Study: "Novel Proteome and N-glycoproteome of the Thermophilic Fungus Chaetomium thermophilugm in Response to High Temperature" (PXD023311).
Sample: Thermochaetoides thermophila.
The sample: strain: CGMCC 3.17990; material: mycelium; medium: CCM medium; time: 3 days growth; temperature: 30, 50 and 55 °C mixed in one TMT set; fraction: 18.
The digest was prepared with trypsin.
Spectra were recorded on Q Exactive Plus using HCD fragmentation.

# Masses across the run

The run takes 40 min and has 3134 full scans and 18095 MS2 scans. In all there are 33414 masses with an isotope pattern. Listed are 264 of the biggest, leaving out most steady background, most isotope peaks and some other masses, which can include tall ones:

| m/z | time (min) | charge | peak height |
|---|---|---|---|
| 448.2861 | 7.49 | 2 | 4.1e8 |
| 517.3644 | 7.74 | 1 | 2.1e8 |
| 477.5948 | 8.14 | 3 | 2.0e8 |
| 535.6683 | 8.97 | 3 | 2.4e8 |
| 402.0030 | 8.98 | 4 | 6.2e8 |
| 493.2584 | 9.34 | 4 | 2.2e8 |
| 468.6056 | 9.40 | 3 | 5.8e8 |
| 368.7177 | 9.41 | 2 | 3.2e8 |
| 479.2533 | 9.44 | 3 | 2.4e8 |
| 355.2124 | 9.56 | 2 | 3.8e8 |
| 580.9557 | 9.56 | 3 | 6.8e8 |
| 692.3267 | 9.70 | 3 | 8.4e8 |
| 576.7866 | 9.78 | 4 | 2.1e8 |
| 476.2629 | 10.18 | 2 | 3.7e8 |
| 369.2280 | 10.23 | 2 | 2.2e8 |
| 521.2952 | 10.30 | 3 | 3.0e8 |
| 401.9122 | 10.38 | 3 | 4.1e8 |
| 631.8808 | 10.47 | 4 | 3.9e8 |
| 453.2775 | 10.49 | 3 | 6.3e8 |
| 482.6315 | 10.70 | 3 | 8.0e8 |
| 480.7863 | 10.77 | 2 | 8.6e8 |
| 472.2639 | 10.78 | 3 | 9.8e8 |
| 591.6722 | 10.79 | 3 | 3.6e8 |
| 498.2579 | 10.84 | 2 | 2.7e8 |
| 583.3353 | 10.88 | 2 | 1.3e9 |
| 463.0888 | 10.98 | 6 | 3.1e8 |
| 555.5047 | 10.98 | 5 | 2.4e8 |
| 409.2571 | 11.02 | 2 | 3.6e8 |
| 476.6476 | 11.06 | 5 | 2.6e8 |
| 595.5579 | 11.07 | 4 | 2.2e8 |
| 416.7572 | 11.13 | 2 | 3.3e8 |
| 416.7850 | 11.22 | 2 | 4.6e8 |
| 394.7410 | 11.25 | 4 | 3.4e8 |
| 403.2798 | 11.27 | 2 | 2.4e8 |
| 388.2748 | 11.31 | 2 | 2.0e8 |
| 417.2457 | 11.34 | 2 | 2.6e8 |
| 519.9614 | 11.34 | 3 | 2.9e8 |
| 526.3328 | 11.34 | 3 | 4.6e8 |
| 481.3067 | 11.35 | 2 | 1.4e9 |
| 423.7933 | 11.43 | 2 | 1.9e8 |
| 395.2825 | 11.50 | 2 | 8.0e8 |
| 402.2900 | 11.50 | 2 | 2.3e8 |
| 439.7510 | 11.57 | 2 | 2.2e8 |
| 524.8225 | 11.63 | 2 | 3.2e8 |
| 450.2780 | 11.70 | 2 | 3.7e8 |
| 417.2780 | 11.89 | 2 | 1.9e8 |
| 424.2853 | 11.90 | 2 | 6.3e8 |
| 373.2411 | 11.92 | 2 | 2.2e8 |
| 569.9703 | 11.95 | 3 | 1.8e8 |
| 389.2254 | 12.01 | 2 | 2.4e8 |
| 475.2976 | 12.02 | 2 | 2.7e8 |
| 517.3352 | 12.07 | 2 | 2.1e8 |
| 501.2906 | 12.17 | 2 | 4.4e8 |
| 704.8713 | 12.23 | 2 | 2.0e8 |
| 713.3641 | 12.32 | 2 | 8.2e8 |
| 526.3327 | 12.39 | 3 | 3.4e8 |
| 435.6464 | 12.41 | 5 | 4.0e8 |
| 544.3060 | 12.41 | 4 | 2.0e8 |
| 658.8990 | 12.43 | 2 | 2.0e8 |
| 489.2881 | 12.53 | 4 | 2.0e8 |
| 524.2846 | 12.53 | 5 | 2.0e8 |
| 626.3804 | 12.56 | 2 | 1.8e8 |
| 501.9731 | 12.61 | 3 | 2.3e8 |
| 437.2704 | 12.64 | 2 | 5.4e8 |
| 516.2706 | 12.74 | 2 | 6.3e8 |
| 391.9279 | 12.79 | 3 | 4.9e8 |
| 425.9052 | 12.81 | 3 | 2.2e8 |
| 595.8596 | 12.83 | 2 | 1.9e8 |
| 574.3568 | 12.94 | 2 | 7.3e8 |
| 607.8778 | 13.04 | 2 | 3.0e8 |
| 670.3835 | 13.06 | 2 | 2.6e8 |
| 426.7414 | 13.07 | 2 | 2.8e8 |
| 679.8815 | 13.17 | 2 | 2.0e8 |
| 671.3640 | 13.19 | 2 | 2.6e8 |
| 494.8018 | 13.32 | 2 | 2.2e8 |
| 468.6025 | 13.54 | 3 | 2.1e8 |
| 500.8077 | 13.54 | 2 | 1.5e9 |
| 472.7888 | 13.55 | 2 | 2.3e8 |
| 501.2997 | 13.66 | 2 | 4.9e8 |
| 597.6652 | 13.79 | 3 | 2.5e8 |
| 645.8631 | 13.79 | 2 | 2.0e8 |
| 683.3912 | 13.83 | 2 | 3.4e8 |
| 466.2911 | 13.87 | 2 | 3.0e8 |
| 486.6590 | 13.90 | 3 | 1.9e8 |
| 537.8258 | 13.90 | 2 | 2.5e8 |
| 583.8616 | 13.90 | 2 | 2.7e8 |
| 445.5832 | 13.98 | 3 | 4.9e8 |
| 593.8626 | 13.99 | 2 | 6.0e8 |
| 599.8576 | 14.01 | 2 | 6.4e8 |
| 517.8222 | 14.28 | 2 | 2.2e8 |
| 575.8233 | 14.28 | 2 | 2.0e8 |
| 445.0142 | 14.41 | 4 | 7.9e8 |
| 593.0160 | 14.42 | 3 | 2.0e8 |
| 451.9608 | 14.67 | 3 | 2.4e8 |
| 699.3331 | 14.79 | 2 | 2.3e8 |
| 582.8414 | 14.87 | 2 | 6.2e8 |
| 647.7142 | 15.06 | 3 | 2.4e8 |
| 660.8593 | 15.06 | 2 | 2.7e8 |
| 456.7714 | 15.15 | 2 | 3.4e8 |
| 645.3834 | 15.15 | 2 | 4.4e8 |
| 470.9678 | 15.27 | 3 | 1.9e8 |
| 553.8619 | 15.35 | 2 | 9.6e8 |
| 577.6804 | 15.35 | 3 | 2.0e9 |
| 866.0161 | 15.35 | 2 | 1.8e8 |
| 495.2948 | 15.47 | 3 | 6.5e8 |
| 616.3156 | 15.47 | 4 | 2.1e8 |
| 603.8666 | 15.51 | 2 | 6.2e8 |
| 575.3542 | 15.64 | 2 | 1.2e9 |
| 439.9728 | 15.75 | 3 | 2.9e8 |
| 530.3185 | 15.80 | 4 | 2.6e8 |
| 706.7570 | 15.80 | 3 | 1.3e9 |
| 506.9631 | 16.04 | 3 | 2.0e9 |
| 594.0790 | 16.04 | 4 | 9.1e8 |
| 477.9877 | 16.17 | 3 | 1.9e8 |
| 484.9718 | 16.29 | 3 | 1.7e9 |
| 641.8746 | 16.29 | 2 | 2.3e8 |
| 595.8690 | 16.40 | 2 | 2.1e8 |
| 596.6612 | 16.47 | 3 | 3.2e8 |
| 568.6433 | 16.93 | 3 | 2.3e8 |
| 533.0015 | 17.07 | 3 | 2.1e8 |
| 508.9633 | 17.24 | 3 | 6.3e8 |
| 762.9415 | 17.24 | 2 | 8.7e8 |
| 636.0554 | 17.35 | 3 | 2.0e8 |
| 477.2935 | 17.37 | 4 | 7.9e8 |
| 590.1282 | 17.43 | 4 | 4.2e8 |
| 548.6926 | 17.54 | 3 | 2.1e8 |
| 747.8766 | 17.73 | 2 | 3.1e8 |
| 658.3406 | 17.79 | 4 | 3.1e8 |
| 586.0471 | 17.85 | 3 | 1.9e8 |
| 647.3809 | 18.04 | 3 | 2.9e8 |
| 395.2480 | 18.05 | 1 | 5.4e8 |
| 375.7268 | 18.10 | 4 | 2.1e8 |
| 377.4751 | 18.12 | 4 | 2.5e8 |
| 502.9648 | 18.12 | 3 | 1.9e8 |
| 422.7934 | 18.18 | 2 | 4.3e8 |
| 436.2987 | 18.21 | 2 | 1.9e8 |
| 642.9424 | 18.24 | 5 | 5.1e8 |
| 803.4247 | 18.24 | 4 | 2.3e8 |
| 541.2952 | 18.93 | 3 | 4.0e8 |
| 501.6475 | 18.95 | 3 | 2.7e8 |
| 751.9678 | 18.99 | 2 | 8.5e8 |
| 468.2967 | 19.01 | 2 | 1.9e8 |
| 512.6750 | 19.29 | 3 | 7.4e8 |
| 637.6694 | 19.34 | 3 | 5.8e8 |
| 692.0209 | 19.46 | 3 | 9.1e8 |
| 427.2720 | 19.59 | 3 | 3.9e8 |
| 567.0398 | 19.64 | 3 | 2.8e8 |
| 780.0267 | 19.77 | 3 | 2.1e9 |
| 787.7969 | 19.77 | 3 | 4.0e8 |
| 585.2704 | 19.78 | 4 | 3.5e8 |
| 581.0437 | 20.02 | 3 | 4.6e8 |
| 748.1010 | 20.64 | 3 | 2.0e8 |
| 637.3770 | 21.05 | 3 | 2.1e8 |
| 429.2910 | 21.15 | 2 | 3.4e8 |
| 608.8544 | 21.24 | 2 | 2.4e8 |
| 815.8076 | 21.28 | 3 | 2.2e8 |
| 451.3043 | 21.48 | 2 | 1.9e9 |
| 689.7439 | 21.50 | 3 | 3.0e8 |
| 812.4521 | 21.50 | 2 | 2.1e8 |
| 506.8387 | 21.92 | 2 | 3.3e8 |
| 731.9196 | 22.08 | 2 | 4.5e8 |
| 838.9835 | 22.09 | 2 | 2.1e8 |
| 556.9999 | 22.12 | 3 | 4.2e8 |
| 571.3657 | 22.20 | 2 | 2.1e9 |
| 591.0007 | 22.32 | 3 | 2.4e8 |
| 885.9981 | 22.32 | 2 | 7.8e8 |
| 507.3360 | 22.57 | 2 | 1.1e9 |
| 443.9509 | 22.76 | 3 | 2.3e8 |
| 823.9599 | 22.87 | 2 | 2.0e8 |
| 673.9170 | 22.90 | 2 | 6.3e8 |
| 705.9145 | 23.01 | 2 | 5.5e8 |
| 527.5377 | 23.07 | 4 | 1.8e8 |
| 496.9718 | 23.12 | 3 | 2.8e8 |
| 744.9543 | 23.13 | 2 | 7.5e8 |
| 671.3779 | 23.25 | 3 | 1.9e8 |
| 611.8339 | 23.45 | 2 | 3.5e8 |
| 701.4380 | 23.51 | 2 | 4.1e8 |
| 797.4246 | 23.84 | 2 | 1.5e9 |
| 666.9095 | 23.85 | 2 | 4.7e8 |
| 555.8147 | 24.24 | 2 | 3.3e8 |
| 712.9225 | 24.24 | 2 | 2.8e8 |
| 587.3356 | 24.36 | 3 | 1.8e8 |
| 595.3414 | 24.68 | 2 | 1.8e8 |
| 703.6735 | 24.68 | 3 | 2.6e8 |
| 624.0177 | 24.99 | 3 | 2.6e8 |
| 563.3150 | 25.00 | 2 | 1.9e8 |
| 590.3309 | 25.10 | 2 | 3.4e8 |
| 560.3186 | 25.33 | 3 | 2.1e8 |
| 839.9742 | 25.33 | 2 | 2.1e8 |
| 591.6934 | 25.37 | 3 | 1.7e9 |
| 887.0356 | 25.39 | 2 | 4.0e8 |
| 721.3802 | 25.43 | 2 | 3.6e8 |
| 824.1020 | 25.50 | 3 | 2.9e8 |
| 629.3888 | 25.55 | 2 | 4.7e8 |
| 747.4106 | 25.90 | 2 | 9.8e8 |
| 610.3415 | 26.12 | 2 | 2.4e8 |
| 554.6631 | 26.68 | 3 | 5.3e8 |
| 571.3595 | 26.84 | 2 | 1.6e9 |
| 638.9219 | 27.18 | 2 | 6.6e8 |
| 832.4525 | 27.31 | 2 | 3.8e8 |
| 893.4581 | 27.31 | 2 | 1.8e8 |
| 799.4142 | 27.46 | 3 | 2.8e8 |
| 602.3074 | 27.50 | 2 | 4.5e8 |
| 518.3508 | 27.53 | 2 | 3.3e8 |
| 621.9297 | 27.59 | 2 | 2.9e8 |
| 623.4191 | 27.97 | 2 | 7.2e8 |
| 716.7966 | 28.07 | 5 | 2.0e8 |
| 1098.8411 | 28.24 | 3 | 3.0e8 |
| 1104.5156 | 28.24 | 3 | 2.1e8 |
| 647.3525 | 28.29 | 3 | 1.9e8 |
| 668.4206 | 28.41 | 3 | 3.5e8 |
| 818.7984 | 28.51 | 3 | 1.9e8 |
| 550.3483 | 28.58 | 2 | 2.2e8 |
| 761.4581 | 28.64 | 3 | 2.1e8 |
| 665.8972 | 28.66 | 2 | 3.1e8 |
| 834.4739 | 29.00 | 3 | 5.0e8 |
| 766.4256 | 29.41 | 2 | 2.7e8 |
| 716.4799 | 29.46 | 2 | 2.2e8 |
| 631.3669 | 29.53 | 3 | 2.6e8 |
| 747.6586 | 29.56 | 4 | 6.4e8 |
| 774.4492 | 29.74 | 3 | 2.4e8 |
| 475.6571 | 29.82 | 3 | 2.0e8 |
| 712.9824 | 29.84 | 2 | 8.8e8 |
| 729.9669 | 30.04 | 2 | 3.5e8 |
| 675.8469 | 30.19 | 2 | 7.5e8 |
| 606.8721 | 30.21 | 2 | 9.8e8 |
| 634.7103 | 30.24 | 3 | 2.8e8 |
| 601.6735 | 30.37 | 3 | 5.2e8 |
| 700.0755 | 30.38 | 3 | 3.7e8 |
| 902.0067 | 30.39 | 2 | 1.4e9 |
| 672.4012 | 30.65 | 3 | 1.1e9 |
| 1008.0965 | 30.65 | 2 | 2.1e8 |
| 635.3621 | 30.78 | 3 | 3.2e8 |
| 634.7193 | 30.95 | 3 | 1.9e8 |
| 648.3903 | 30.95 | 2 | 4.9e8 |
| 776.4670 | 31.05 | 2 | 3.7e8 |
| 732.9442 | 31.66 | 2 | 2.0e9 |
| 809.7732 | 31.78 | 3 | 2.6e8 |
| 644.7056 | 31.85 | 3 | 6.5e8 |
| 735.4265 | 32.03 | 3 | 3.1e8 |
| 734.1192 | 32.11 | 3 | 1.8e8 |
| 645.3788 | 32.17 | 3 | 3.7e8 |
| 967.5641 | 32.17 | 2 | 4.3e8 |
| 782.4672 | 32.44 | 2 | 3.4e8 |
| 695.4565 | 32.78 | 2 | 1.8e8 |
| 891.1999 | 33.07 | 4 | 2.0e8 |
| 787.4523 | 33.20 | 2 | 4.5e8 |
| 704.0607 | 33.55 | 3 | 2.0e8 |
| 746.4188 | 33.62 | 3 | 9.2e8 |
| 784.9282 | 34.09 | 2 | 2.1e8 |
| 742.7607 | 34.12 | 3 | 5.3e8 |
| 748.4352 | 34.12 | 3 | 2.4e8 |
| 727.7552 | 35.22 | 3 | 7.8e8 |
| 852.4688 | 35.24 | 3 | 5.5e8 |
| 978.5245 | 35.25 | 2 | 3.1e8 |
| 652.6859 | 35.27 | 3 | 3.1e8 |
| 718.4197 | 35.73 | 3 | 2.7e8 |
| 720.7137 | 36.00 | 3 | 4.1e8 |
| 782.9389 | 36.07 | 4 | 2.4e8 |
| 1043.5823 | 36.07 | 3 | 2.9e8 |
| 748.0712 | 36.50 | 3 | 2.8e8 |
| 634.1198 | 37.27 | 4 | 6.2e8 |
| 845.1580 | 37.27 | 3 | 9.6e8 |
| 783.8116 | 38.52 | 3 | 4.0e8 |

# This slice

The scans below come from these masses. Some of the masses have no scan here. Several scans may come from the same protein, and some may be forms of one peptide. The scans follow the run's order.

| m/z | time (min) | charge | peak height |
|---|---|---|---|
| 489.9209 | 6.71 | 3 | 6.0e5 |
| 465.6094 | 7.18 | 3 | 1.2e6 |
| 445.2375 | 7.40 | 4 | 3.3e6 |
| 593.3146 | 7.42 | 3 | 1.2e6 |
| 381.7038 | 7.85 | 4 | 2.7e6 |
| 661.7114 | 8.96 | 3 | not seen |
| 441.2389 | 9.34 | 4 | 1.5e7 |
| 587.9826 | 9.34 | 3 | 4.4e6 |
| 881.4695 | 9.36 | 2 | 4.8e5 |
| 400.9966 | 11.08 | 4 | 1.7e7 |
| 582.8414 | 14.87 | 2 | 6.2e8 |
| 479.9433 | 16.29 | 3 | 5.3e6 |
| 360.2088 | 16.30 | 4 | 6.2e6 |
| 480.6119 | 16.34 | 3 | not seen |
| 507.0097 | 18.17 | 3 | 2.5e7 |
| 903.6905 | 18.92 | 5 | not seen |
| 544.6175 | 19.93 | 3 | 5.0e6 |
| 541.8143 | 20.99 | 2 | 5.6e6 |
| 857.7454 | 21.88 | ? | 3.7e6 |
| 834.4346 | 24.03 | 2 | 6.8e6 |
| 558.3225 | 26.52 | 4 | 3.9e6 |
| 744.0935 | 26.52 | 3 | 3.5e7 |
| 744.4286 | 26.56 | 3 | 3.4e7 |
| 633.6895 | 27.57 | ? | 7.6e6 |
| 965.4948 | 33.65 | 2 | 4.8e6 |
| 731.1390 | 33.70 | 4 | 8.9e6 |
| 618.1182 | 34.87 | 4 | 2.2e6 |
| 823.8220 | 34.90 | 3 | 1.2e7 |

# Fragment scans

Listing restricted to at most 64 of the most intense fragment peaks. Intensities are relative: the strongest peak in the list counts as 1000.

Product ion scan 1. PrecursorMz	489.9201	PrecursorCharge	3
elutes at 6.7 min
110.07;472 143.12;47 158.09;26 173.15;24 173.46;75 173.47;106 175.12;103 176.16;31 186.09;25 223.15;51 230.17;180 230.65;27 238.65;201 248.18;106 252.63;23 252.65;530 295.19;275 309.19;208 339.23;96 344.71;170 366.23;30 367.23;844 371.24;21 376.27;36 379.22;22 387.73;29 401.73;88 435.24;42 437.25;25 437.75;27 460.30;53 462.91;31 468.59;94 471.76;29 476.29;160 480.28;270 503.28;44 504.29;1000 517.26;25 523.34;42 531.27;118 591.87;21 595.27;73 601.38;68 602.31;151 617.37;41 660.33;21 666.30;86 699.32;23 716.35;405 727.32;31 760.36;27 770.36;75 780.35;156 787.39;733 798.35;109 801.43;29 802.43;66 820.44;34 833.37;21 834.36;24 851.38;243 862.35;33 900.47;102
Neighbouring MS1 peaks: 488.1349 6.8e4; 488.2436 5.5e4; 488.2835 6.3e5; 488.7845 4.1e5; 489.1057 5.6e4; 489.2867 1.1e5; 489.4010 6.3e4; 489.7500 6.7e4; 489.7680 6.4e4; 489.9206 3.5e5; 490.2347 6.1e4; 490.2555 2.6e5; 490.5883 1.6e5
ID: (tmt)-HHIANAC(cam)LM(ox)R, probability 0.99
Fragment ions: 110.07 [immonium H] | 158.09 [y1-NH3] | 175.12 [y1] | 186.09 [int AN] | 230.17 [tag ion] | 252.65 [b2²⁺] | 309.19 [b3²⁺] | 339.23 [a1] | 344.71 [b4²⁺] | 367.23 [b1] | 371.24 [y3-CH4SO] | 401.73 [b5²⁺] | 435.24 [y3] | 437.25 [b6²⁺] | 437.75 [b6²⁺ M+1] | 468.59 [parent-CH4SO³⁺] | 476.29 [a2] | 504.29 [b2] | 517.26 [b7²⁺] | 531.27 [y4-CH4SO] | 595.27 [y4] | 602.31 [y5-CH4SO] | 617.37 [b3] | 666.30 [y5] | 716.35 [y6-CH4SO] | 780.35 [y6] | 787.39 [y7-CH4SO] | 834.36 [y7-NH3] | 851.38 [y7] | 900.47 [y8-CH4SO]

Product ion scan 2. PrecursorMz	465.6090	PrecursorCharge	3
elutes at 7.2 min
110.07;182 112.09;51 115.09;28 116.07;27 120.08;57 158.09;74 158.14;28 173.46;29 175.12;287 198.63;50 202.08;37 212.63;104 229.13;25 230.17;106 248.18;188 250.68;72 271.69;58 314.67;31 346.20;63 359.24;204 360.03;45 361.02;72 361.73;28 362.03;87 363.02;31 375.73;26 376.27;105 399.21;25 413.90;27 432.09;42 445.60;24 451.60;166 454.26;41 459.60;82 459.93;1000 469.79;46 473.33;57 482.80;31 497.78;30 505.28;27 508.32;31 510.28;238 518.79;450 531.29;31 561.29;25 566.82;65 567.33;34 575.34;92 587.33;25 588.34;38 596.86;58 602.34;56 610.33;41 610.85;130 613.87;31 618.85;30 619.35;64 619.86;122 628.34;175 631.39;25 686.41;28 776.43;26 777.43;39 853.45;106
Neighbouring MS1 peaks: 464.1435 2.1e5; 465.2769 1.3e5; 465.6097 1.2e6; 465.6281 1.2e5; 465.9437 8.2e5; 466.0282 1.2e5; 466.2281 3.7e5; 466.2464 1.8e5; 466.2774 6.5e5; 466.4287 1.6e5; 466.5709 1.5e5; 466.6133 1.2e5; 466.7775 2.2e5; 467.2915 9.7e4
ID: (tmt)-RRPQPGDLAR, probability 0.99
Fragment ions: 112.09 [immonium R-NH3] | 158.09 [y1-NH3] | 175.12 [y1] | 229.13 [y2-NH3] | 230.17 [tag ion] | 271.69 [b2²⁺] | 314.67 [y6²⁺] | 359.24 [y3] | 375.73 [b4-NH3²⁺] | 459.60 [parent-H2O³⁺] | 459.93 [parent-NH3³⁺] | 505.28 [y9²⁺] | 510.28 [b7-NH3²⁺] | 518.79 [b7²⁺] | 531.29 [y5] | 566.82 [b8-NH3²⁺] | 575.34 [b8²⁺] | 602.34 [b9-NH3²⁺] | 610.33 [y6-H2O] | 628.34 [y6] | 853.45 [y8]

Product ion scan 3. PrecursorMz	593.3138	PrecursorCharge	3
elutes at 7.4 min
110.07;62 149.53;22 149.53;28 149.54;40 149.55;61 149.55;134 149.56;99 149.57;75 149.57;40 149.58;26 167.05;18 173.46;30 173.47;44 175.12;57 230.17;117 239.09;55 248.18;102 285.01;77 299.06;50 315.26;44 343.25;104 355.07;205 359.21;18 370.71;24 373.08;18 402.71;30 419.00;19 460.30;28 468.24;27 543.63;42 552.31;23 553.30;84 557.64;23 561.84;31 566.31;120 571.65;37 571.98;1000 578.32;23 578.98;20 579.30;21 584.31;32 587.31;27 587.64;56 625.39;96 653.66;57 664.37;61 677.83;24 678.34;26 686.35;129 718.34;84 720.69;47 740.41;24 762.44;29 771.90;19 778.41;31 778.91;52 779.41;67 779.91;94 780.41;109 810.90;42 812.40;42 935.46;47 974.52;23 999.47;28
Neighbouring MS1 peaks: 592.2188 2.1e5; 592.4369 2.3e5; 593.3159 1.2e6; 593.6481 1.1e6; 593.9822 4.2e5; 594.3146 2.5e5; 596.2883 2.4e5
ID: (tmt)-LPANHPDRPQM(ox)TR, probability 0.90
Fragment ions: 110.07 [immonium H] | 175.12 [y1] | 230.17 [tag ion] | 315.26 [a1] | 343.25 [b1] | 370.71 [y6-CH4SO²⁺] | 402.71 [y6²⁺] | 571.98 [parent-CH4SO³⁺] | 584.31 [y5-CH4SO] | 587.31 [parent-H2O³⁺] | 587.64 [parent-NH3³⁺] | 625.39 [b4] | 686.35 [y12-CH4SO²⁺] | 718.34 [y12²⁺] | 740.41 [y6-CH4SO] | 762.44 [b5] | 974.52 [b7] | 999.47 [y8-NH3]

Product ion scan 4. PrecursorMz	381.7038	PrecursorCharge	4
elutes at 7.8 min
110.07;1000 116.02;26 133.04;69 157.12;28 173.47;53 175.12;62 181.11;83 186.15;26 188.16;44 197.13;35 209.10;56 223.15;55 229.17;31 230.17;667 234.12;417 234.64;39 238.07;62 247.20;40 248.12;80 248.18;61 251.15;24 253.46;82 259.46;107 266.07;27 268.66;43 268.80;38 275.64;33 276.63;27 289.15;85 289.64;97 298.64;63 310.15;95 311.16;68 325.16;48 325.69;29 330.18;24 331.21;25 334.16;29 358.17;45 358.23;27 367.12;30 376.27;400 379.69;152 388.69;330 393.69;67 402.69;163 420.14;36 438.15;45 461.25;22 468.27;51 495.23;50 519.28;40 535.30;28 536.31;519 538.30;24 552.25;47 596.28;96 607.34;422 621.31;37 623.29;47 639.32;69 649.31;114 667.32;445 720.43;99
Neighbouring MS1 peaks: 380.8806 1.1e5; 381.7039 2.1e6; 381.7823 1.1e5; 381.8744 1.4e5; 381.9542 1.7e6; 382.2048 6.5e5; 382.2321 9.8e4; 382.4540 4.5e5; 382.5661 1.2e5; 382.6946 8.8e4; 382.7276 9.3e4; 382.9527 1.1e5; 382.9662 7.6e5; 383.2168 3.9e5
ID: (tmt)-C(cam)GVEELC(cam)AK(tmt), probability 0.15; or (tmt)-C(cam)GVEELAC(cam)K(tmt), probability 0.15
These differ by one swap of neighbours.
Fragment ions (first sequence): 133.04 [immonium C(cam)] | 230.17 [tag ion] | 376.27 [y1] | 607.34 [y3] | 720.43 [y4]

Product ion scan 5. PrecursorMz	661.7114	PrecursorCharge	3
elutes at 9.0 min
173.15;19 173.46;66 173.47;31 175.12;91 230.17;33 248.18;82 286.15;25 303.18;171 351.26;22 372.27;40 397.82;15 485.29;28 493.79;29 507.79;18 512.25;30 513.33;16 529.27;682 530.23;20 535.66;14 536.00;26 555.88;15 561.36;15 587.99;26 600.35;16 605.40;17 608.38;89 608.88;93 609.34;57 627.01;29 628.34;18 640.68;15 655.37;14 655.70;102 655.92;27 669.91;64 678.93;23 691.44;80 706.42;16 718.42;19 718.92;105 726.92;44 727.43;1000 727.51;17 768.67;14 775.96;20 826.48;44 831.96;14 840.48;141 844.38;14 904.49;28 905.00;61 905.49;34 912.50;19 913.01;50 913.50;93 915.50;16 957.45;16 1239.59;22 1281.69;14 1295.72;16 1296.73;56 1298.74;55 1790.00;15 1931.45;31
ID: (tmt)-K(tmt)RPANLAEDPEQR selected as M+1, probability 0.99
Fragment ions: 175.12 [y1] | 230.17 [tag ion] | 286.15 [y2-NH3] | 303.18 [y2] | 372.27 [b2²⁺] | 512.25 [y4-NH3] | 513.33 [b5²⁺] | 529.27 [y4] | 561.36 [b6-NH3²⁺] | 605.40 [b7²⁺] | 655.37 [parent-H2O³⁺] | 655.70 [parent-NH3³⁺] | 669.91 [b8²⁺] | 718.42 [b9-H2O²⁺] | 718.92 [b9-NH3²⁺] | 727.43 [b9²⁺] | 775.96 [b10²⁺] | 831.96 [b11-NH3²⁺] | 840.48 [b11²⁺] | 844.38 [y7] | 957.45 [y8] | 1239.59 [y11] | 1790.00 [b12-H2O]

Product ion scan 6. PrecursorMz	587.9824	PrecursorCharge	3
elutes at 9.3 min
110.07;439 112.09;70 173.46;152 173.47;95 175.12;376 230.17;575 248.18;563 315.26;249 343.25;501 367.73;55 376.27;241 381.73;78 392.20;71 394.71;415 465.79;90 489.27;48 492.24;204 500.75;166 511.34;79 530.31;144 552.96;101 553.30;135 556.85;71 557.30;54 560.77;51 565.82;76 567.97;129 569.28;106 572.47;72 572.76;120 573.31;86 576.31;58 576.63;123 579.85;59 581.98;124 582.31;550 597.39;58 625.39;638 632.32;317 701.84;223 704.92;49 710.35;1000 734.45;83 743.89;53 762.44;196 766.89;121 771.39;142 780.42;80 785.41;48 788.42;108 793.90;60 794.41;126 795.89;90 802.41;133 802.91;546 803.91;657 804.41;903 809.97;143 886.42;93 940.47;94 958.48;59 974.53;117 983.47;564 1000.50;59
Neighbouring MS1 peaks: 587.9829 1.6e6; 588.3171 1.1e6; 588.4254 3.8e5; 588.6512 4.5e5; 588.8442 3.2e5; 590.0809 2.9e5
Relative to scan 3, this peptide measures about 15.99 Da lighter. The peaks in common include scan 3's b1, b4, b5, b7 and y1. Moved by the same mass, divided by the ion's charge: scan 3's y6²⁺ to 394.71, y12²⁺ to 710.35.
ID: (tmt)-LPANHPDRPQMTR, probability 0.99
Fragment ions: 110.07 [immonium H] | 112.09 [immonium R-NH3] | 175.12 [y1] | 230.17 [tag ion] | 315.26 [a1] | 343.25 [b1] | 381.73 [b5²⁺] | 394.71 [y6²⁺] | 492.24 [y8-NH3²⁺] | 500.75 [y8²⁺] | 511.34 [b3] | 557.30 [b8-NH3²⁺] | 560.77 [y9-NH3²⁺] | 565.82 [b8²⁺] | 569.28 [y9²⁺] | 581.98 [parent-H2O³⁺] | 582.31 [parent-NH3³⁺] | 597.39 [a4] | 625.39 [b4] | 632.32 [y5] | 701.84 [y12-NH3²⁺] | 710.35 [y12²⁺] | 734.45 [a5] | 743.89 [b11²⁺] | 762.44 [b5] | 771.39 [y6-NH3] | 785.41 [b12-H2O²⁺] | 788.42 [y6] | 794.41 [b12²⁺] | 886.42 [y7-NH3] | 974.53 [b7] | 983.47 [y8-NH3] | 1000.50 [y8]

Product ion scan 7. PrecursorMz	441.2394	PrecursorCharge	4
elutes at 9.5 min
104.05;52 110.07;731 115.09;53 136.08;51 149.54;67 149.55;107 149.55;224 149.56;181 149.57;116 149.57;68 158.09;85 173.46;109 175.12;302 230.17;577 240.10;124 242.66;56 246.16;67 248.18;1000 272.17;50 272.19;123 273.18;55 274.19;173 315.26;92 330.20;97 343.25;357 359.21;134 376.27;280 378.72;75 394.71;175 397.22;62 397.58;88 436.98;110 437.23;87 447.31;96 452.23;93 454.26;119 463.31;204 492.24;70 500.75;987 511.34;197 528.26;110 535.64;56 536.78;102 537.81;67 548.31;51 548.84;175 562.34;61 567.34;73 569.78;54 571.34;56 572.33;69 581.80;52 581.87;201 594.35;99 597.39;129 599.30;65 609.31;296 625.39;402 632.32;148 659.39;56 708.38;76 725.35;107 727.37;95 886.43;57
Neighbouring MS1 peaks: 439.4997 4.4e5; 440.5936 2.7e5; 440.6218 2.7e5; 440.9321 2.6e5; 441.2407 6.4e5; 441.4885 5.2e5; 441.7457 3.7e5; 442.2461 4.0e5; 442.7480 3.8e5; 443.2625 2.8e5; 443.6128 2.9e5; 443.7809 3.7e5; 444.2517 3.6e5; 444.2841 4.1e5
Same neutral mass as scan 6, at another charge and at about the same time. Recurring here: scan 6's b1, b3, b4, y1, y5, y6²⁺ and y8²⁺.
ID: (tmt)-LPANHPDRPQMTR, probability 0.99
Fragment ions: 104.05 [immonium M] | 110.07 [immonium H] | 158.09 [y1-NH3] | 175.12 [y1] | 230.17 [tag ion] | 315.26 [a1] | 343.25 [b1] | 394.71 [y6²⁺] | 436.98 [parent-NH3⁴⁺] | 437.23 [parent-NH3⁴⁺ M+1] | 452.23 [y7²⁺] | 492.24 [y8-NH3²⁺] | 500.75 [y8²⁺] | 511.34 [b3] | 597.39 [a4] | 625.39 [b4] | 632.32 [y5]

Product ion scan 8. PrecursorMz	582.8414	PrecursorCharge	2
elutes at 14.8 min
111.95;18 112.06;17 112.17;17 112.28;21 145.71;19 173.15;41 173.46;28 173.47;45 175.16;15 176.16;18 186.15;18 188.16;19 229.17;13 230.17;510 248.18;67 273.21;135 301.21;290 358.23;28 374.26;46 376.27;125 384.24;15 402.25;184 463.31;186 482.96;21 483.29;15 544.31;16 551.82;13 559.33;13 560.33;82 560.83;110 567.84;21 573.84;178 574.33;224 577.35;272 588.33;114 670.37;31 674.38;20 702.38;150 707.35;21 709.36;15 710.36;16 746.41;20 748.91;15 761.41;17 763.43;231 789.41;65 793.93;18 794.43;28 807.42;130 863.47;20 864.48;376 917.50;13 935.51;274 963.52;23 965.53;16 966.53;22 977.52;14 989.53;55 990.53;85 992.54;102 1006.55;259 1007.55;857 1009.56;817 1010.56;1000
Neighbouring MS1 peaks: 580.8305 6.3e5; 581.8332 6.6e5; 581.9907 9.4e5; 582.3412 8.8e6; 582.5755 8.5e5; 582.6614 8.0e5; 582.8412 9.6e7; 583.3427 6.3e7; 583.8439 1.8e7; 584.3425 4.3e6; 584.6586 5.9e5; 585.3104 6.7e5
ID: none found

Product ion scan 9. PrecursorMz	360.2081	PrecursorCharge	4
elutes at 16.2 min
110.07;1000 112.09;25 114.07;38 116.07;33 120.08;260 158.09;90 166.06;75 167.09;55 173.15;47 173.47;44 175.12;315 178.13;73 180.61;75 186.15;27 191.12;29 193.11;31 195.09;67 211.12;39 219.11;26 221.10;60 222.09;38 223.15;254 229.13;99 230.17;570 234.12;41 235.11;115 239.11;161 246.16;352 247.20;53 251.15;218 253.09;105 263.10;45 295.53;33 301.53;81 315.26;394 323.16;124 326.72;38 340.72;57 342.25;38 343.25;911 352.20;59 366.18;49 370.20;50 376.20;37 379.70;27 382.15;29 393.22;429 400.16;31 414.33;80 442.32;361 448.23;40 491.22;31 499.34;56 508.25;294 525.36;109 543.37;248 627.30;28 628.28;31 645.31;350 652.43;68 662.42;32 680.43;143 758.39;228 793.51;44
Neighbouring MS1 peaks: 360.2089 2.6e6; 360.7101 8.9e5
ID: (tmt)-LVTHLHDFAR, probability 0.99
Fragment ions: 110.07 [immonium H] | 112.09 [immonium R-NH3] | 120.08 [immonium F] | 158.09 [y1-NH3] | 175.12 [y1] | 191.12 [int FA-CO] | 211.12 [int TH-CO] | 219.11 [int FA] | 221.10 [int TH-H2O] | 223.15 [int HL-CO] | 229.13 [y2-NH3] | 230.17 [tag ion] | 235.11 [int DF-CO] | 239.11 [int TH] | 246.16 [y2] | 251.15 [int HL] | 253.09 [int HD] | 263.10 [int DF] | 315.26 [a1] | 323.16 [y5²⁺] | 340.72 [b4²⁺] | 343.25 [b1] | 352.20 [int THL] | 366.18 [int LHD] | 376.20 [y3-NH3] | 379.70 [y6²⁺] | 393.22 [y3] | 400.16 [int HDF] | 414.33 [a2] | 442.32 [b2] | 448.23 [y7²⁺] | 491.22 [y4-NH3] | 508.25 [y4] | 525.36 [b3-H2O] | 543.37 [b3] | 627.30 [y5-H2O] | 628.28 [y5-NH3] | 645.31 [y5] | 652.43 [a4] | 662.42 [b4-H2O] | 680.43 [b4] | 758.39 [y6] | 793.51 [b5]

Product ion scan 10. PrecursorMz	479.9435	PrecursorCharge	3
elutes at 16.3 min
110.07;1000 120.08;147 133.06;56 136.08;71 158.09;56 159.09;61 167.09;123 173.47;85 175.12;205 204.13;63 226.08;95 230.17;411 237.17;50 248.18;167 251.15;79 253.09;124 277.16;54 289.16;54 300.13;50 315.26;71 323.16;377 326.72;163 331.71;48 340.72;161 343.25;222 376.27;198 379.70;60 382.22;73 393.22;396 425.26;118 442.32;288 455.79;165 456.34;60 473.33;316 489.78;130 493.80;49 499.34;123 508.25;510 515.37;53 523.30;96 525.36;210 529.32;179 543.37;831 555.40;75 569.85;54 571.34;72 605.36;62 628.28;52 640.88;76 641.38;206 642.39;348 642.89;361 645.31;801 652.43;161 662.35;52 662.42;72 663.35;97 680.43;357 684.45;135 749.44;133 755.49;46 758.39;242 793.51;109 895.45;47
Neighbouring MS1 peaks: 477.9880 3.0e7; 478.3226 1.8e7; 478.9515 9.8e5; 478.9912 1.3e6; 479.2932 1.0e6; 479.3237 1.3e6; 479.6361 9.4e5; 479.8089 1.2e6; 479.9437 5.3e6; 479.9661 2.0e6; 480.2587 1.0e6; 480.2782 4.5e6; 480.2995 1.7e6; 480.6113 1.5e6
Same neutral mass as scan 9, in a different charge state and at about the same time. Recurring here: scan 9's b5, y1, y3, y4, y5, y5²⁺, y6 and y6²⁺.
ID: (tmt)-LVTHLHDFAR, probability 0.99
Fragment ions: 110.07 [immonium H] | 120.08 [immonium F] | 158.09 [y1-NH3] | 175.12 [y1] | 230.17 [tag ion] | 251.15 [int HL] | 253.09 [int HD] | 315.26 [a1] | 323.16 [y5²⁺] | 331.71 [b4-H2O²⁺] | 340.72 [b4²⁺] | 343.25 [b1] | 379.70 [y6²⁺] | 393.22 [y3] | 442.32 [b2] | 508.25 [y4] | 515.37 [a3] | 523.30 [b7²⁺] | 525.36 [b3-H2O] | 543.37 [b3] | 628.28 [y5-NH3] | 645.31 [y5] | 652.43 [a4] | 662.42 [b4-H2O] | 680.43 [b4] | 758.39 [y6] | 793.51 [b5] | 895.45 [y7]

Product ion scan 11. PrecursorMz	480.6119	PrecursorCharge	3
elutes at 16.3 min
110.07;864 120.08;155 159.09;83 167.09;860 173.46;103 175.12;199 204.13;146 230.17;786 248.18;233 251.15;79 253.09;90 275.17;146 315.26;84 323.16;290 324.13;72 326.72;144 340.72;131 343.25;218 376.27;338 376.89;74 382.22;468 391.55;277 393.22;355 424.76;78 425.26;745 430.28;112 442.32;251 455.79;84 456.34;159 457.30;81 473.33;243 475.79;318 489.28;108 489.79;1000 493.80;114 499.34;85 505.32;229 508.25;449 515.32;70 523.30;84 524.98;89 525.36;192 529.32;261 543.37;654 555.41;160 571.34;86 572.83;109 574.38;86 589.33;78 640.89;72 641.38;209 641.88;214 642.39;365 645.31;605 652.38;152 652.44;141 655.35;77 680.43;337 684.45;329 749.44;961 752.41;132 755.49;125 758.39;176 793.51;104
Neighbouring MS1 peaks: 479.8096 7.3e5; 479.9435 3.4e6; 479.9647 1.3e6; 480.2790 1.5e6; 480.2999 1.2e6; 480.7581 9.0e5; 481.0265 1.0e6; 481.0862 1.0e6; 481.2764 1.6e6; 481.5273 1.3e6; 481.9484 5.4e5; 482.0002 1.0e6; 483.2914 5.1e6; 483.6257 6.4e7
ID: (tmt)-LVTHLHDFAR selected as M+2, probability 0.99
Fragment ions: 110.07 [immonium H] | 120.08 [immonium F] | 175.12 [y1] | 230.17 [tag ion] | 315.26 [a1] | 323.16 [y5²⁺] | 340.72 [b4²⁺] | 343.25 [b1] | 393.22 [y3] | 442.32 [b2] | 508.25 [y4] | 523.30 [b7²⁺] | 525.36 [b3-H2O] | 543.37 [b3] | 645.31 [y5] | 652.44 [a4] | 680.43 [b4] | 758.39 [y6] | 793.51 [b5]

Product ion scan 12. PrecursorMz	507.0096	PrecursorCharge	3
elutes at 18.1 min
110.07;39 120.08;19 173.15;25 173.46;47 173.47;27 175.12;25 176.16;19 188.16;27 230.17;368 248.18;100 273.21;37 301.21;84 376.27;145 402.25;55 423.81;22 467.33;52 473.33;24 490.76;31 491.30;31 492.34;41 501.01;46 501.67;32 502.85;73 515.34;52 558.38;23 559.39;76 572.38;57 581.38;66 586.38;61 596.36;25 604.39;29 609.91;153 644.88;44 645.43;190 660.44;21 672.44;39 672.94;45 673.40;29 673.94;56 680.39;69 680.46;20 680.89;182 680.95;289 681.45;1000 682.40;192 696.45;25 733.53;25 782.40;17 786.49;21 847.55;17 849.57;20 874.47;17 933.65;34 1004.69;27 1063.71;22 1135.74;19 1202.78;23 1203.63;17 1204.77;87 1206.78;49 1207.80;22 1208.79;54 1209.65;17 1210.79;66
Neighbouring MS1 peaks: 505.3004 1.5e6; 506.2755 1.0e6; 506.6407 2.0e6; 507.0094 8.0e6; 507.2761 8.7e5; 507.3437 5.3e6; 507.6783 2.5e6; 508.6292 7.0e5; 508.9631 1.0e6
ID: (tmt)-ATLASLK(tmt)K(tmt), probability 0.99
Fragment ions: 230.17 [tag ion] | 273.21 [a1] | 301.21 [b1] | 376.27 [y1] | 402.25 [b2] | 423.81 [y3²⁺] | 467.33 [y4²⁺] | 501.01 [parent-H2O³⁺] | 502.85 [y5²⁺] | 515.34 [b3] | 558.38 [a4] | 559.39 [y6²⁺] | 572.38 [b7²⁺] | 586.38 [b4] | 609.91 [y7²⁺] | 673.40 [b5] | 733.53 [y2] | 786.49 [b6] | 933.65 [y4] | 1004.69 [y5]

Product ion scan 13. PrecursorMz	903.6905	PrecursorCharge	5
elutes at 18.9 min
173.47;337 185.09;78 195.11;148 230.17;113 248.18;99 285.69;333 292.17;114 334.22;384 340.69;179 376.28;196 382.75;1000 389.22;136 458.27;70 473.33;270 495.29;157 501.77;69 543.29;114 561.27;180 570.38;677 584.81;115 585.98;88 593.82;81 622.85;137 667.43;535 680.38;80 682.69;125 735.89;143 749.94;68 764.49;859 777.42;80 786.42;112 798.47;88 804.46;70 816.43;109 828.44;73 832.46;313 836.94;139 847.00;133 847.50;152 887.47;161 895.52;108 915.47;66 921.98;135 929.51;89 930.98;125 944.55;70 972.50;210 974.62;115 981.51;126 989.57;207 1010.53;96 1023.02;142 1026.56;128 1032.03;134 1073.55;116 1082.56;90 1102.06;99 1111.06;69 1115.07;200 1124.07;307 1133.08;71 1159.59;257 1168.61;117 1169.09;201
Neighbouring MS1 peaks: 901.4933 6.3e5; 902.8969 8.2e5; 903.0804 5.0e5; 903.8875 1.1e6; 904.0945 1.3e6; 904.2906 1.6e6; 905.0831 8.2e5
ID: none found

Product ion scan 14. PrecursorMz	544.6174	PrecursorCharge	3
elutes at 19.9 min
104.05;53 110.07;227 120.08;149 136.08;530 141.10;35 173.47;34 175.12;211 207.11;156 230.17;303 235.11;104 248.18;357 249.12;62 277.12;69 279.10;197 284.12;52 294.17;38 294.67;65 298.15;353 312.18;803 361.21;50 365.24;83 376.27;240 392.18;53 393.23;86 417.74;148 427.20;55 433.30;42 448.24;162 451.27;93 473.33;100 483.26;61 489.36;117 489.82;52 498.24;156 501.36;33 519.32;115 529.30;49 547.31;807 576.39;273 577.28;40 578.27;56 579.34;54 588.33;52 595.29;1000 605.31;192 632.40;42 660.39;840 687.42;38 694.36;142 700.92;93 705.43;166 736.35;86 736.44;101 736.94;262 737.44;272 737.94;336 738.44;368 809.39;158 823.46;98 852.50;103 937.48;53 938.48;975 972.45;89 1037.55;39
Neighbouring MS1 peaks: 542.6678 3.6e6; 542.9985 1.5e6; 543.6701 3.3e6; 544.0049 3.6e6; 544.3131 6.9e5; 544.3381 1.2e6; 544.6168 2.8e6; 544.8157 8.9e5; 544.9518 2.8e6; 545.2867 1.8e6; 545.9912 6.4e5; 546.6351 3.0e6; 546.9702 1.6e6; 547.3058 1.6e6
ID: (tmt)-MSVIYDVPADHR, probability 0.99
Fragment ions: 104.05 [immonium M] | 110.07 [immonium H] | 136.08 [immonium Y] | 175.12 [y1] | 230.17 [tag ion] | 279.10 [int YD] | 284.12 [int PAD] | 294.17 [y2-H2O] | 298.15 [y5²⁺] | 312.18 [y2] | 361.21 [b1] | 392.18 [int IYD] | 427.20 [y3] | 448.24 [b2] | 498.24 [y4] | 519.32 [a3] | 529.30 [b3-H2O] | 547.31 [b3] | 577.28 [y5-H2O] | 578.27 [y5-NH3] | 595.29 [y5] | 632.40 [a4] | 660.39 [b4] | 694.36 [y6] | 809.39 [y7] | 823.46 [b5] | 938.48 [b6] | 972.45 [y8] | 1037.55 [b7]

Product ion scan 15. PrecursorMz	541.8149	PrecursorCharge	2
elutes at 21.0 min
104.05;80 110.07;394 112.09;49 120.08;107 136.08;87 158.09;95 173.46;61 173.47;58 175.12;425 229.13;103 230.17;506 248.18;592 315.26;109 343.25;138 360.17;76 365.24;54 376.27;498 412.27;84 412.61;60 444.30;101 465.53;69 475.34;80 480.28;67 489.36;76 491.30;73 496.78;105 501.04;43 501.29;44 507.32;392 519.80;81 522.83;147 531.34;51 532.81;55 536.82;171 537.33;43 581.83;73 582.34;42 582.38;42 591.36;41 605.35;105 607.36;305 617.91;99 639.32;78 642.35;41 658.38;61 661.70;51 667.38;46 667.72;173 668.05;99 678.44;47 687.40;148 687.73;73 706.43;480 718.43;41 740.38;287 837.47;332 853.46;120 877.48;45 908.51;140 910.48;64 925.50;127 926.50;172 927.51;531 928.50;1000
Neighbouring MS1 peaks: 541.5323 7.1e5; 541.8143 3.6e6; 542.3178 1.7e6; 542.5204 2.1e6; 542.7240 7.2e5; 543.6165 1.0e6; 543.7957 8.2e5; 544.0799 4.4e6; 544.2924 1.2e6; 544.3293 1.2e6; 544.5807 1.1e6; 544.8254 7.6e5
ID: (tmt)-LTYVMAR, probability 0.99
Fragment ions: 104.05 [immonium M] | 112.09 [immonium R-NH3] | 136.08 [immonium Y] | 158.09 [y1-NH3] | 175.12 [y1] | 229.13 [y2-NH3] | 230.17 [tag ion] | 315.26 [a1] | 343.25 [b1] | 360.17 [y3-NH3] | 444.30 [b2] | 532.81 [parent-H2O²⁺] | 607.36 [b3] | 639.32 [y5] | 678.44 [a4] | 706.43 [b4] | 740.38 [y6] | 837.47 [b5] | 908.51 [b6]

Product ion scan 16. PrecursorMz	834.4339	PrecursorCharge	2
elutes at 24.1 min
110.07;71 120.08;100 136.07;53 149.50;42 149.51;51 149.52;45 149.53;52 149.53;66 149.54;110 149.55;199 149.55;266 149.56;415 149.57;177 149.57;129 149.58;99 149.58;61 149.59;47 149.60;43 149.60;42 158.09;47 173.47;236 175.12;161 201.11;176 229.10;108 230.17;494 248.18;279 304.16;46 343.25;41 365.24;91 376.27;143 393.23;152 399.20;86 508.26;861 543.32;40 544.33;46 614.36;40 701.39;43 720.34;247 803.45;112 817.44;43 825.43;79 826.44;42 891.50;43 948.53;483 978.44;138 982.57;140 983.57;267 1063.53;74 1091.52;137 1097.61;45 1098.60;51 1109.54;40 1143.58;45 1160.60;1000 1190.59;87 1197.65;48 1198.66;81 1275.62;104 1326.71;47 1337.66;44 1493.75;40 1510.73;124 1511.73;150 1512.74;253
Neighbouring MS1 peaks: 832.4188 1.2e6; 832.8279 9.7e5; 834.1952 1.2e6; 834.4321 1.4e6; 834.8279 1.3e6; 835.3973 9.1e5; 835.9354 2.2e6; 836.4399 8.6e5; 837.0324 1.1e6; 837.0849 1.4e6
ID: (tmt)-YDPDGSGGIVFVGR, probability 0.99
Fragment ions: 120.08 [immonium F] | 136.07 [immonium Y] | 158.09 [y1-NH3] | 175.12 [y1] | 230.17 [tag ion] | 365.24 [a1] | 393.23 [b1] | 508.26 [b2] | 720.34 [b4] | 825.43 [parent-H2O²⁺] | 891.50 [y9] | 948.53 [y10] | 978.44 [b8] | 1063.53 [a9] | 1091.52 [b9] | 1143.58 [y12-NH3] | 1160.60 [y12] | 1190.59 [b10] | 1275.62 [y13] | 1337.66 [b11] | 1493.75 [b13]

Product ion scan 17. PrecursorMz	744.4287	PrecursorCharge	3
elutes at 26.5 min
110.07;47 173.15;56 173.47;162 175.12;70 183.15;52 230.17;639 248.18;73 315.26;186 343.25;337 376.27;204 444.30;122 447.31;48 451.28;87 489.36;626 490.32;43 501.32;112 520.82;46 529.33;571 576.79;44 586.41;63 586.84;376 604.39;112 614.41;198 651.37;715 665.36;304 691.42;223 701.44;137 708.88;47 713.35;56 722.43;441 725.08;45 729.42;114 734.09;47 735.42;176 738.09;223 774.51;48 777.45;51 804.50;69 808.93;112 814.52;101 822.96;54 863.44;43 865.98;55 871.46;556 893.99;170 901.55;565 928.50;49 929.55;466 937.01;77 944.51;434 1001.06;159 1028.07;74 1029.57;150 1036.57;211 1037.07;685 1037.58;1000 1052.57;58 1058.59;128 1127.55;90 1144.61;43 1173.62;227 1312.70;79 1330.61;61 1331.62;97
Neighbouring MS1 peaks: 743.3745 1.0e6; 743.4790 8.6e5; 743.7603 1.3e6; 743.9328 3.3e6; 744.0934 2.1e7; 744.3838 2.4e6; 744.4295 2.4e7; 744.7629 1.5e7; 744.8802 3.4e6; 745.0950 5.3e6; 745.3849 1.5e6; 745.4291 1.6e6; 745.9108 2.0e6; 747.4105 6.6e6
ID: (tmt)-LTGISLDEDRPLSDLK(tmt) selected as M+1, probability 0.99
Fragment ions: 230.17 [tag ion] | 315.26 [a1] | 343.25 [b1] | 376.27 [y1] | 444.30 [b2] | 451.28 [y6²⁺] | 489.36 [y2] | 501.32 [b3] | 520.82 [y7-NH3²⁺] | 529.33 [y7²⁺] | 586.41 [a4] | 586.84 [y8²⁺] | 604.39 [y3] | 614.41 [b4] | 651.37 [y9²⁺] | 665.36 [b10²⁺] | 691.42 [y4] | 701.44 [b5] | 708.88 [y10²⁺] | 738.09 [parent-H2O³⁺] | 804.50 [y5] | 808.93 [y12²⁺] | 814.52 [b6] | 871.46 [b14²⁺] | 893.99 [y14²⁺] | 901.55 [y6] | 929.55 [b7] | 944.51 [y15²⁺] | 1058.59 [b8] | 1173.62 [b9] | 1312.70 [b10-NH3]

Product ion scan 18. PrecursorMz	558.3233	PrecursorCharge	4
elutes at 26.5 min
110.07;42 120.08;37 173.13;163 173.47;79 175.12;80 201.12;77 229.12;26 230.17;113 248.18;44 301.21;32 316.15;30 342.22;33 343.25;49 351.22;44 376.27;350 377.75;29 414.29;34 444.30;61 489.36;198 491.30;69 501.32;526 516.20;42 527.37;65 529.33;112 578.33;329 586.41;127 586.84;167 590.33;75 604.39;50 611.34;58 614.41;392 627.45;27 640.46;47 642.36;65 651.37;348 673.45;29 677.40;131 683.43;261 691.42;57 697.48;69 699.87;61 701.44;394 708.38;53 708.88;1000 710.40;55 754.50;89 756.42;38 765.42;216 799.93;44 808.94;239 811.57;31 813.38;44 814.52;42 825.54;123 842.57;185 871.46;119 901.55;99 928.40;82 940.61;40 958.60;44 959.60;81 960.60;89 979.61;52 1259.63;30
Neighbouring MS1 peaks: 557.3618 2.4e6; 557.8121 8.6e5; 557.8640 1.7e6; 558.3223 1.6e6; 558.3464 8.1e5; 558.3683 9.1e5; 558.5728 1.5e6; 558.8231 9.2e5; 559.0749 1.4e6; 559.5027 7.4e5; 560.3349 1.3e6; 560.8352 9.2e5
ID: (tmt)-LTGISLDEDRPLSDLK(tmt), probability 0.99
Fragment ions: 173.13 [int IS-CO] | 201.12 [int IS] | 229.12 [int LD] | 230.17 [tag ion] | 316.15 [int SLD] | 343.25 [b1] | 376.27 [y1] | 444.30 [b2] | 489.36 [y2] | 501.32 [b3] | 516.20 [int DEDR] | 529.33 [y7²⁺] | 578.33 [y8-NH3²⁺] | 586.41 [a4] | 586.84 [y8²⁺] | 604.39 [y3] | 614.41 [b4] | 642.36 [y9-H2O²⁺] | 651.37 [y9²⁺] | 673.45 [a5] | 683.43 [b5-H2O] | 691.42 [y4] | 699.87 [y10-H2O²⁺] | 701.44 [b5] | 708.88 [y10²⁺] | 765.42 [y11²⁺] | 799.93 [y12-H2O²⁺] | 808.94 [y12²⁺] | 814.52 [b6] | 871.46 [b14²⁺] | 901.55 [y6]

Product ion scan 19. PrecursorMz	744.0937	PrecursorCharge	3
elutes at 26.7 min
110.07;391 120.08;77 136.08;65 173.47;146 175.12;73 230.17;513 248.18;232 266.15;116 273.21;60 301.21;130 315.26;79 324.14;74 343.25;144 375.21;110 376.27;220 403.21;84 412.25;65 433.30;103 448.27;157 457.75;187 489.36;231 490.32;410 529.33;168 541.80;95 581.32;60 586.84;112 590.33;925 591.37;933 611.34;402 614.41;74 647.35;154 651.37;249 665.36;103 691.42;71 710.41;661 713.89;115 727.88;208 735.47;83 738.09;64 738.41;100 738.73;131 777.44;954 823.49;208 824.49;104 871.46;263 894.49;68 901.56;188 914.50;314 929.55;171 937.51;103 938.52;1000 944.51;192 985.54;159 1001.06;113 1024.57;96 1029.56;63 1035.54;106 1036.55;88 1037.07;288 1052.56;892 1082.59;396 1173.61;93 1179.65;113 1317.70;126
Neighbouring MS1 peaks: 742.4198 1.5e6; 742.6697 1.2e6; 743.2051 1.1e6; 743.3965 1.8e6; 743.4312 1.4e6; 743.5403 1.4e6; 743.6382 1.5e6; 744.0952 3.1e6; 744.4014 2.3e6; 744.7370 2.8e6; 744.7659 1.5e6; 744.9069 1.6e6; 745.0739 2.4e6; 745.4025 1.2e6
The same neutral mass as scan 18, at another charge and at about the same time. Shared peaks include scan 18's b14²⁺, y1, y2, y4, y6, y7²⁺, y8²⁺ and y9²⁺.
ID: (tmt)-LTGISLDEDRPLSDLK(tmt), probability 0.99
Fragment ions: 230.17 [tag ion] | 315.26 [a1] | 343.25 [b1] | 376.27 [y1] | 489.36 [y2] | 529.33 [y7²⁺] | 586.84 [y8²⁺] | 614.41 [b4] | 651.37 [y9²⁺] | 665.36 [b10²⁺] | 691.42 [y4] | 713.89 [b11²⁺] | 738.09 [parent-H2O³⁺] | 738.41 [parent-NH3³⁺] | 871.46 [b14²⁺] | 901.56 [y6] | 929.55 [b7] | 944.51 [y15²⁺] | 1173.61 [b9]

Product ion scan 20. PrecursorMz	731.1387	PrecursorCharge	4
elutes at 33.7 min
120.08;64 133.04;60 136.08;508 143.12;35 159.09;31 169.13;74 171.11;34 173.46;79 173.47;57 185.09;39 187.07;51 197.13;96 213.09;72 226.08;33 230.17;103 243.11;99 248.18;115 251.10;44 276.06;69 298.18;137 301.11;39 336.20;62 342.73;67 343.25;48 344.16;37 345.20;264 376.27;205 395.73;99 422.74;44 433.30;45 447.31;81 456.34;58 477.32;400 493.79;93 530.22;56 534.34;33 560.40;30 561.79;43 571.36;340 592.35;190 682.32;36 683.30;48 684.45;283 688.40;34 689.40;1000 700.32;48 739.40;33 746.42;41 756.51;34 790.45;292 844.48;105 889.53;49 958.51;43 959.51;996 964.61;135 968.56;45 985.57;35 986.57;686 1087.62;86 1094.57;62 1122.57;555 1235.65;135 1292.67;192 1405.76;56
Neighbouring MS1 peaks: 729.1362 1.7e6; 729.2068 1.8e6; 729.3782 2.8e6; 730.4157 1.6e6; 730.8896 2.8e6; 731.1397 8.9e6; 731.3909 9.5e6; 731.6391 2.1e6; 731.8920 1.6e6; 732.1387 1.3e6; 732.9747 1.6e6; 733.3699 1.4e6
ID: (tmt)-ILDLC(cam)DYIGIGENQTPVTPDTK(tmt) selected as M+1, probability 0.95
Fragment ions: 133.04 [immonium C(cam)] | 136.08 [immonium Y] | 143.12 [int IG-CO] | 169.13 [int PV-CO] | 171.11 [int IG] | 185.09 [int PD-CO] | 187.07 [int GE] | 197.13 [int PV] | 213.09 [int PD] | 230.17 [tag ion] | 243.11 [int NQ] | 276.06 [int C(cam)D] | 298.18 [int TPV] | 301.11 [int GEN] | 336.20 [y4-H2O²⁺] | 343.25 [b1] | 344.16 [int NQT] | 345.20 [y4²⁺] | 376.27 [y1] | 395.73 [y5²⁺] | 456.34 [b2] | 477.32 [y2] | 493.79 [y7²⁺] | 571.36 [b3] | 592.35 [y3] | 684.45 [b4] | 689.40 [y4] | 790.45 [y5] | 844.48 [b5] | 889.53 [y6] | 959.51 [b6] | 968.56 [y7-H2O] | 986.57 [y7] | 1087.62 [y8] | 1094.57 [a7] | 1122.57 [b7] | 1235.65 [b8] | 1292.67 [b9] | 1405.76 [b10]

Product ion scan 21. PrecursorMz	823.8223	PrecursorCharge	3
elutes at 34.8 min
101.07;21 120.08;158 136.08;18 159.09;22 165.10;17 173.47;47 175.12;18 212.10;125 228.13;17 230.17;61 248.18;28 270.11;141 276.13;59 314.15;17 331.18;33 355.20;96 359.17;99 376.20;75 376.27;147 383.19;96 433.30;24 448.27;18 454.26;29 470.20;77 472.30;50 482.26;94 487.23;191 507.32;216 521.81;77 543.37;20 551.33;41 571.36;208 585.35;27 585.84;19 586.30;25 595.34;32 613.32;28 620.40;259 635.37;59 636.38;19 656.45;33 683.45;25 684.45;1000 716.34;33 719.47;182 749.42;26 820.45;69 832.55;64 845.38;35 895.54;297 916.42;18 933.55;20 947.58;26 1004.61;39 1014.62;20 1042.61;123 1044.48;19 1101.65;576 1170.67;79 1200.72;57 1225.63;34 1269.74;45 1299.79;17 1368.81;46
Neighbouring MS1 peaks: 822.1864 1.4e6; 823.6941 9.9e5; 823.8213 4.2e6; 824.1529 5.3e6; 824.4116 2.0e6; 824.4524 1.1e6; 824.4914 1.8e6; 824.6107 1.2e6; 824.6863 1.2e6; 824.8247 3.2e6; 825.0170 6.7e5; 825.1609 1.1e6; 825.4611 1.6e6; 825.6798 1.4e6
ID: (tmt)-IEVIPNFQVVPGDIVIMK(tmt), probability 0.99
Fragment ions: 101.07 [immonium Q] | 120.08 [immonium F] | 212.10 [int PN] | 228.13 [int QV] | 230.17 [tag ion] | 270.11 [int PGD] | 276.13 [int FQ] | 359.17 [int PNF] | 376.27 [y1] | 383.19 [int PGDI] | 472.30 [b2] | 482.26 [int PGDIV] | 487.23 [int PNFQ] | 507.32 [y2] | 543.37 [a3] | 551.33 [y8²⁺] | 571.36 [b3] | 586.30 [int PNFQV] | 595.34 [int PGDIVI] | 620.40 [y3] | 656.45 [a4] | 684.45 [b4] | 719.47 [y4] | 832.55 [y5] | 895.54 [b6] | 947.58 [y6] | 1004.61 [y7] | 1014.62 [a7] | 1042.61 [b7] | 1101.65 [y8] | 1170.67 [b8] | 1200.72 [y9] | 1269.74 [b9] | 1299.79 [y10] | 1368.81 [b10]

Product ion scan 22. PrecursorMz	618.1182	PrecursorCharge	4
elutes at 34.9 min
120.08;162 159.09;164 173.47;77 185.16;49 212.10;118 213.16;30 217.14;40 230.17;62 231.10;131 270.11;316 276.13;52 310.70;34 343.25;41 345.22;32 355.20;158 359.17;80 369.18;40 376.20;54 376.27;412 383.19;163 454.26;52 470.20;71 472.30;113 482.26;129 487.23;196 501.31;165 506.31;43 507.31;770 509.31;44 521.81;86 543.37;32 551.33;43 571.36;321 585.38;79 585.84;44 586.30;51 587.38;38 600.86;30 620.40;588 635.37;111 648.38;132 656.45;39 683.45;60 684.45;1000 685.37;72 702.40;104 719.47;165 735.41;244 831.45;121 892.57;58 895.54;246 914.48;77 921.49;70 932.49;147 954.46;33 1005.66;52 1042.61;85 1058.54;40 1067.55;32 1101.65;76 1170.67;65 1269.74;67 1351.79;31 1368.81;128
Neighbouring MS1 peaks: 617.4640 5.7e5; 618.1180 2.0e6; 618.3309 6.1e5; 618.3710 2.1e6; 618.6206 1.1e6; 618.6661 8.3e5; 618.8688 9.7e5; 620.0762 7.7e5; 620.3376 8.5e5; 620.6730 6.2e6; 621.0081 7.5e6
Same neutral mass as scan 21, in a different charge state and at about the same time. The peaks in common include that scan's b9, b10, y1, y2, y3, y4, y8 and y8²⁺.
ID: (tmt)-IEVIPNFQVVPGDIVIMK(tmt), probability 0.99
Fragment ions: 120.08 [immonium F] | 185.16 [int VI-CO] | 212.10 [int PN] | 213.16 [int VI] | 230.17 [tag ion] | 270.11 [int PGD] | 276.13 [int FQ] | 310.70 [y3²⁺] | 343.25 [b1] | 359.17 [int PNF] | 369.18 [int VPGD] | 376.27 [y1] | 383.19 [int PGDI] | 472.30 [b2] | 482.26 [int PGDIV] | 487.23 [int PNFQ] | 507.31 [y2] | 543.37 [a3] | 551.33 [y8²⁺] | 571.36 [b3] | 586.30 [int PNFQV] | 600.86 [y9²⁺] | 620.40 [y3] | 656.45 [a4] | 684.45 [b4] | 685.37 [int PNFQVV] | 719.47 [y4] | 895.54 [b6] | 1042.61 [b7] | 1101.65 [y8] | 1170.67 [b8] | 1269.74 [b9] | 1351.79 [b10-NH3] | 1368.81 [b10]

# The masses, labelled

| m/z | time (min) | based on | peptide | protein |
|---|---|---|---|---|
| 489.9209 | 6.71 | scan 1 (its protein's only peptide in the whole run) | (tmt)-HHIANAC(cam)LM(ox)R | Deoxyhypusine synthase (G0S220) (rests on one peptide) |
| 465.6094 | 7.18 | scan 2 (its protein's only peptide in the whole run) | (tmt)-RRPQPGDLAR | Mediator of RNA polymerase II transcription subunit 1 (G0SEC7) (rests on one peptide) |
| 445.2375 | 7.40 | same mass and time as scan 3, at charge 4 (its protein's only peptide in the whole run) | (tmt)-LPANHPDRPQM(ox)TR | J domain-containing protein (G0SD81) (rests on one peptide) |
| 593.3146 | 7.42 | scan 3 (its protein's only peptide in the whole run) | (tmt)-LPANHPDRPQM(ox)TR | J domain-containing protein (G0SD81) (rests on one peptide) |
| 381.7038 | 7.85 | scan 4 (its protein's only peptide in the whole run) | (tmt)-C(cam)GVEELC(cam)AK(tmt) (only a guess) | BTB domain-containing protein (G0SEP3), if the peptide is right (rests on one peptide) |
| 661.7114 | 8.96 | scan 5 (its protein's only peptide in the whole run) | (tmt)-K(tmt)RPANLAEDPEQR selected as M+1 | Tetratricopeptide repeat protein 1 (G0S4P3) (rests on one peptide) |
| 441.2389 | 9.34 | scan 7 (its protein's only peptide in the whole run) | (tmt)-LPANHPDRPQMTR | J domain-containing protein (G0SD81) (rests on one peptide) |
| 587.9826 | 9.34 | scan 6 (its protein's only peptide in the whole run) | (tmt)-LPANHPDRPQMTR | J domain-containing protein (G0SD81) (rests on one peptide) |
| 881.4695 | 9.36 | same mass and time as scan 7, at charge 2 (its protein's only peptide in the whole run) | (tmt)-LPANHPDRPQMTR | J domain-containing protein (G0SD81) (rests on one peptide) |
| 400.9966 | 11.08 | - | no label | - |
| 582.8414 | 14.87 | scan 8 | no label | - |
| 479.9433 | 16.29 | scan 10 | (tmt)-LVTHLHDFAR | Dioxygenase-like protein (G0S117) |
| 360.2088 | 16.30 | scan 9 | (tmt)-LVTHLHDFAR | Dioxygenase-like protein (G0S117) |
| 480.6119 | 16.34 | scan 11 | (tmt)-LVTHLHDFAR selected as M+2 | Dioxygenase-like protein (G0S117) |
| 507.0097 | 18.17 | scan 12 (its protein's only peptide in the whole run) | (tmt)-ATLASLK(tmt)K(tmt) | Fumarylacetoacetase-like C-terminal domain-containing protein (G0SCC0) (rests on one peptide) |
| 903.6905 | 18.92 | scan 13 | no label | - |
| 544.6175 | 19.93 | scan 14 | (tmt)-MSVIYDVPADHR | P-type Na(+) transporter (G0S451) |
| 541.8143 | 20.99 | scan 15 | (tmt)-LTYVMAR | Dioxygenase-like protein (G0S117) |
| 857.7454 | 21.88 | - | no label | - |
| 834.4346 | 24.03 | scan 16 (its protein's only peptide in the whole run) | (tmt)-YDPDGSGGIVFVGR | Synthetase-like protein (G0S4D3) (rests on one peptide) |
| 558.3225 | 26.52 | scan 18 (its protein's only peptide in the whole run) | (tmt)-LTGISLDEDRPLSDLK(tmt) | Actin cytoskeleton-regulatory complex protein SLA1 (G0RZJ6) (rests on one peptide) |
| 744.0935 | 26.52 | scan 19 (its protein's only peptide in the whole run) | (tmt)-LTGISLDEDRPLSDLK(tmt) | Actin cytoskeleton-regulatory complex protein SLA1 (G0RZJ6) (rests on one peptide) |
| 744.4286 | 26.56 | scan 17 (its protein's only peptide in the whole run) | (tmt)-LTGISLDEDRPLSDLK(tmt) selected as M+1 | Actin cytoskeleton-regulatory complex protein SLA1 (G0RZJ6) (rests on one peptide) |
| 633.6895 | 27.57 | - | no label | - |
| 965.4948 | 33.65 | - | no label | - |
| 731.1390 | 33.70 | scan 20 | (tmt)-ILDLC(cam)DYIGIGENQTPVTPDTK(tmt) selected as M+1 | P-type Na(+) transporter (G0S451) |
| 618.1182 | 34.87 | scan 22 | (tmt)-IEVIPNFQVVPGDIVIMK(tmt) | P-type Na(+) transporter (G0S451) |
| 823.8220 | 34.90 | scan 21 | (tmt)-IEVIPNFQVVPGDIVIMK(tmt) | P-type Na(+) transporter (G0S451) |

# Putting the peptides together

- Scans 9, 10, 11 and 15: 2 peptides of Dioxygenase-like protein (CTHT_0012010, G0S117, Chaetomium thermophilum). These scans cover residues 40-56 of its 331 residues.
- Scans 14, 20, 21 and 22: 3 peptides of P-type Na(+) transporter (CTHT_0030720, G0S451, Chaetomium thermophilum). These scans cover residues 130-147, 539-550 and 571-592 of its 1158 residues.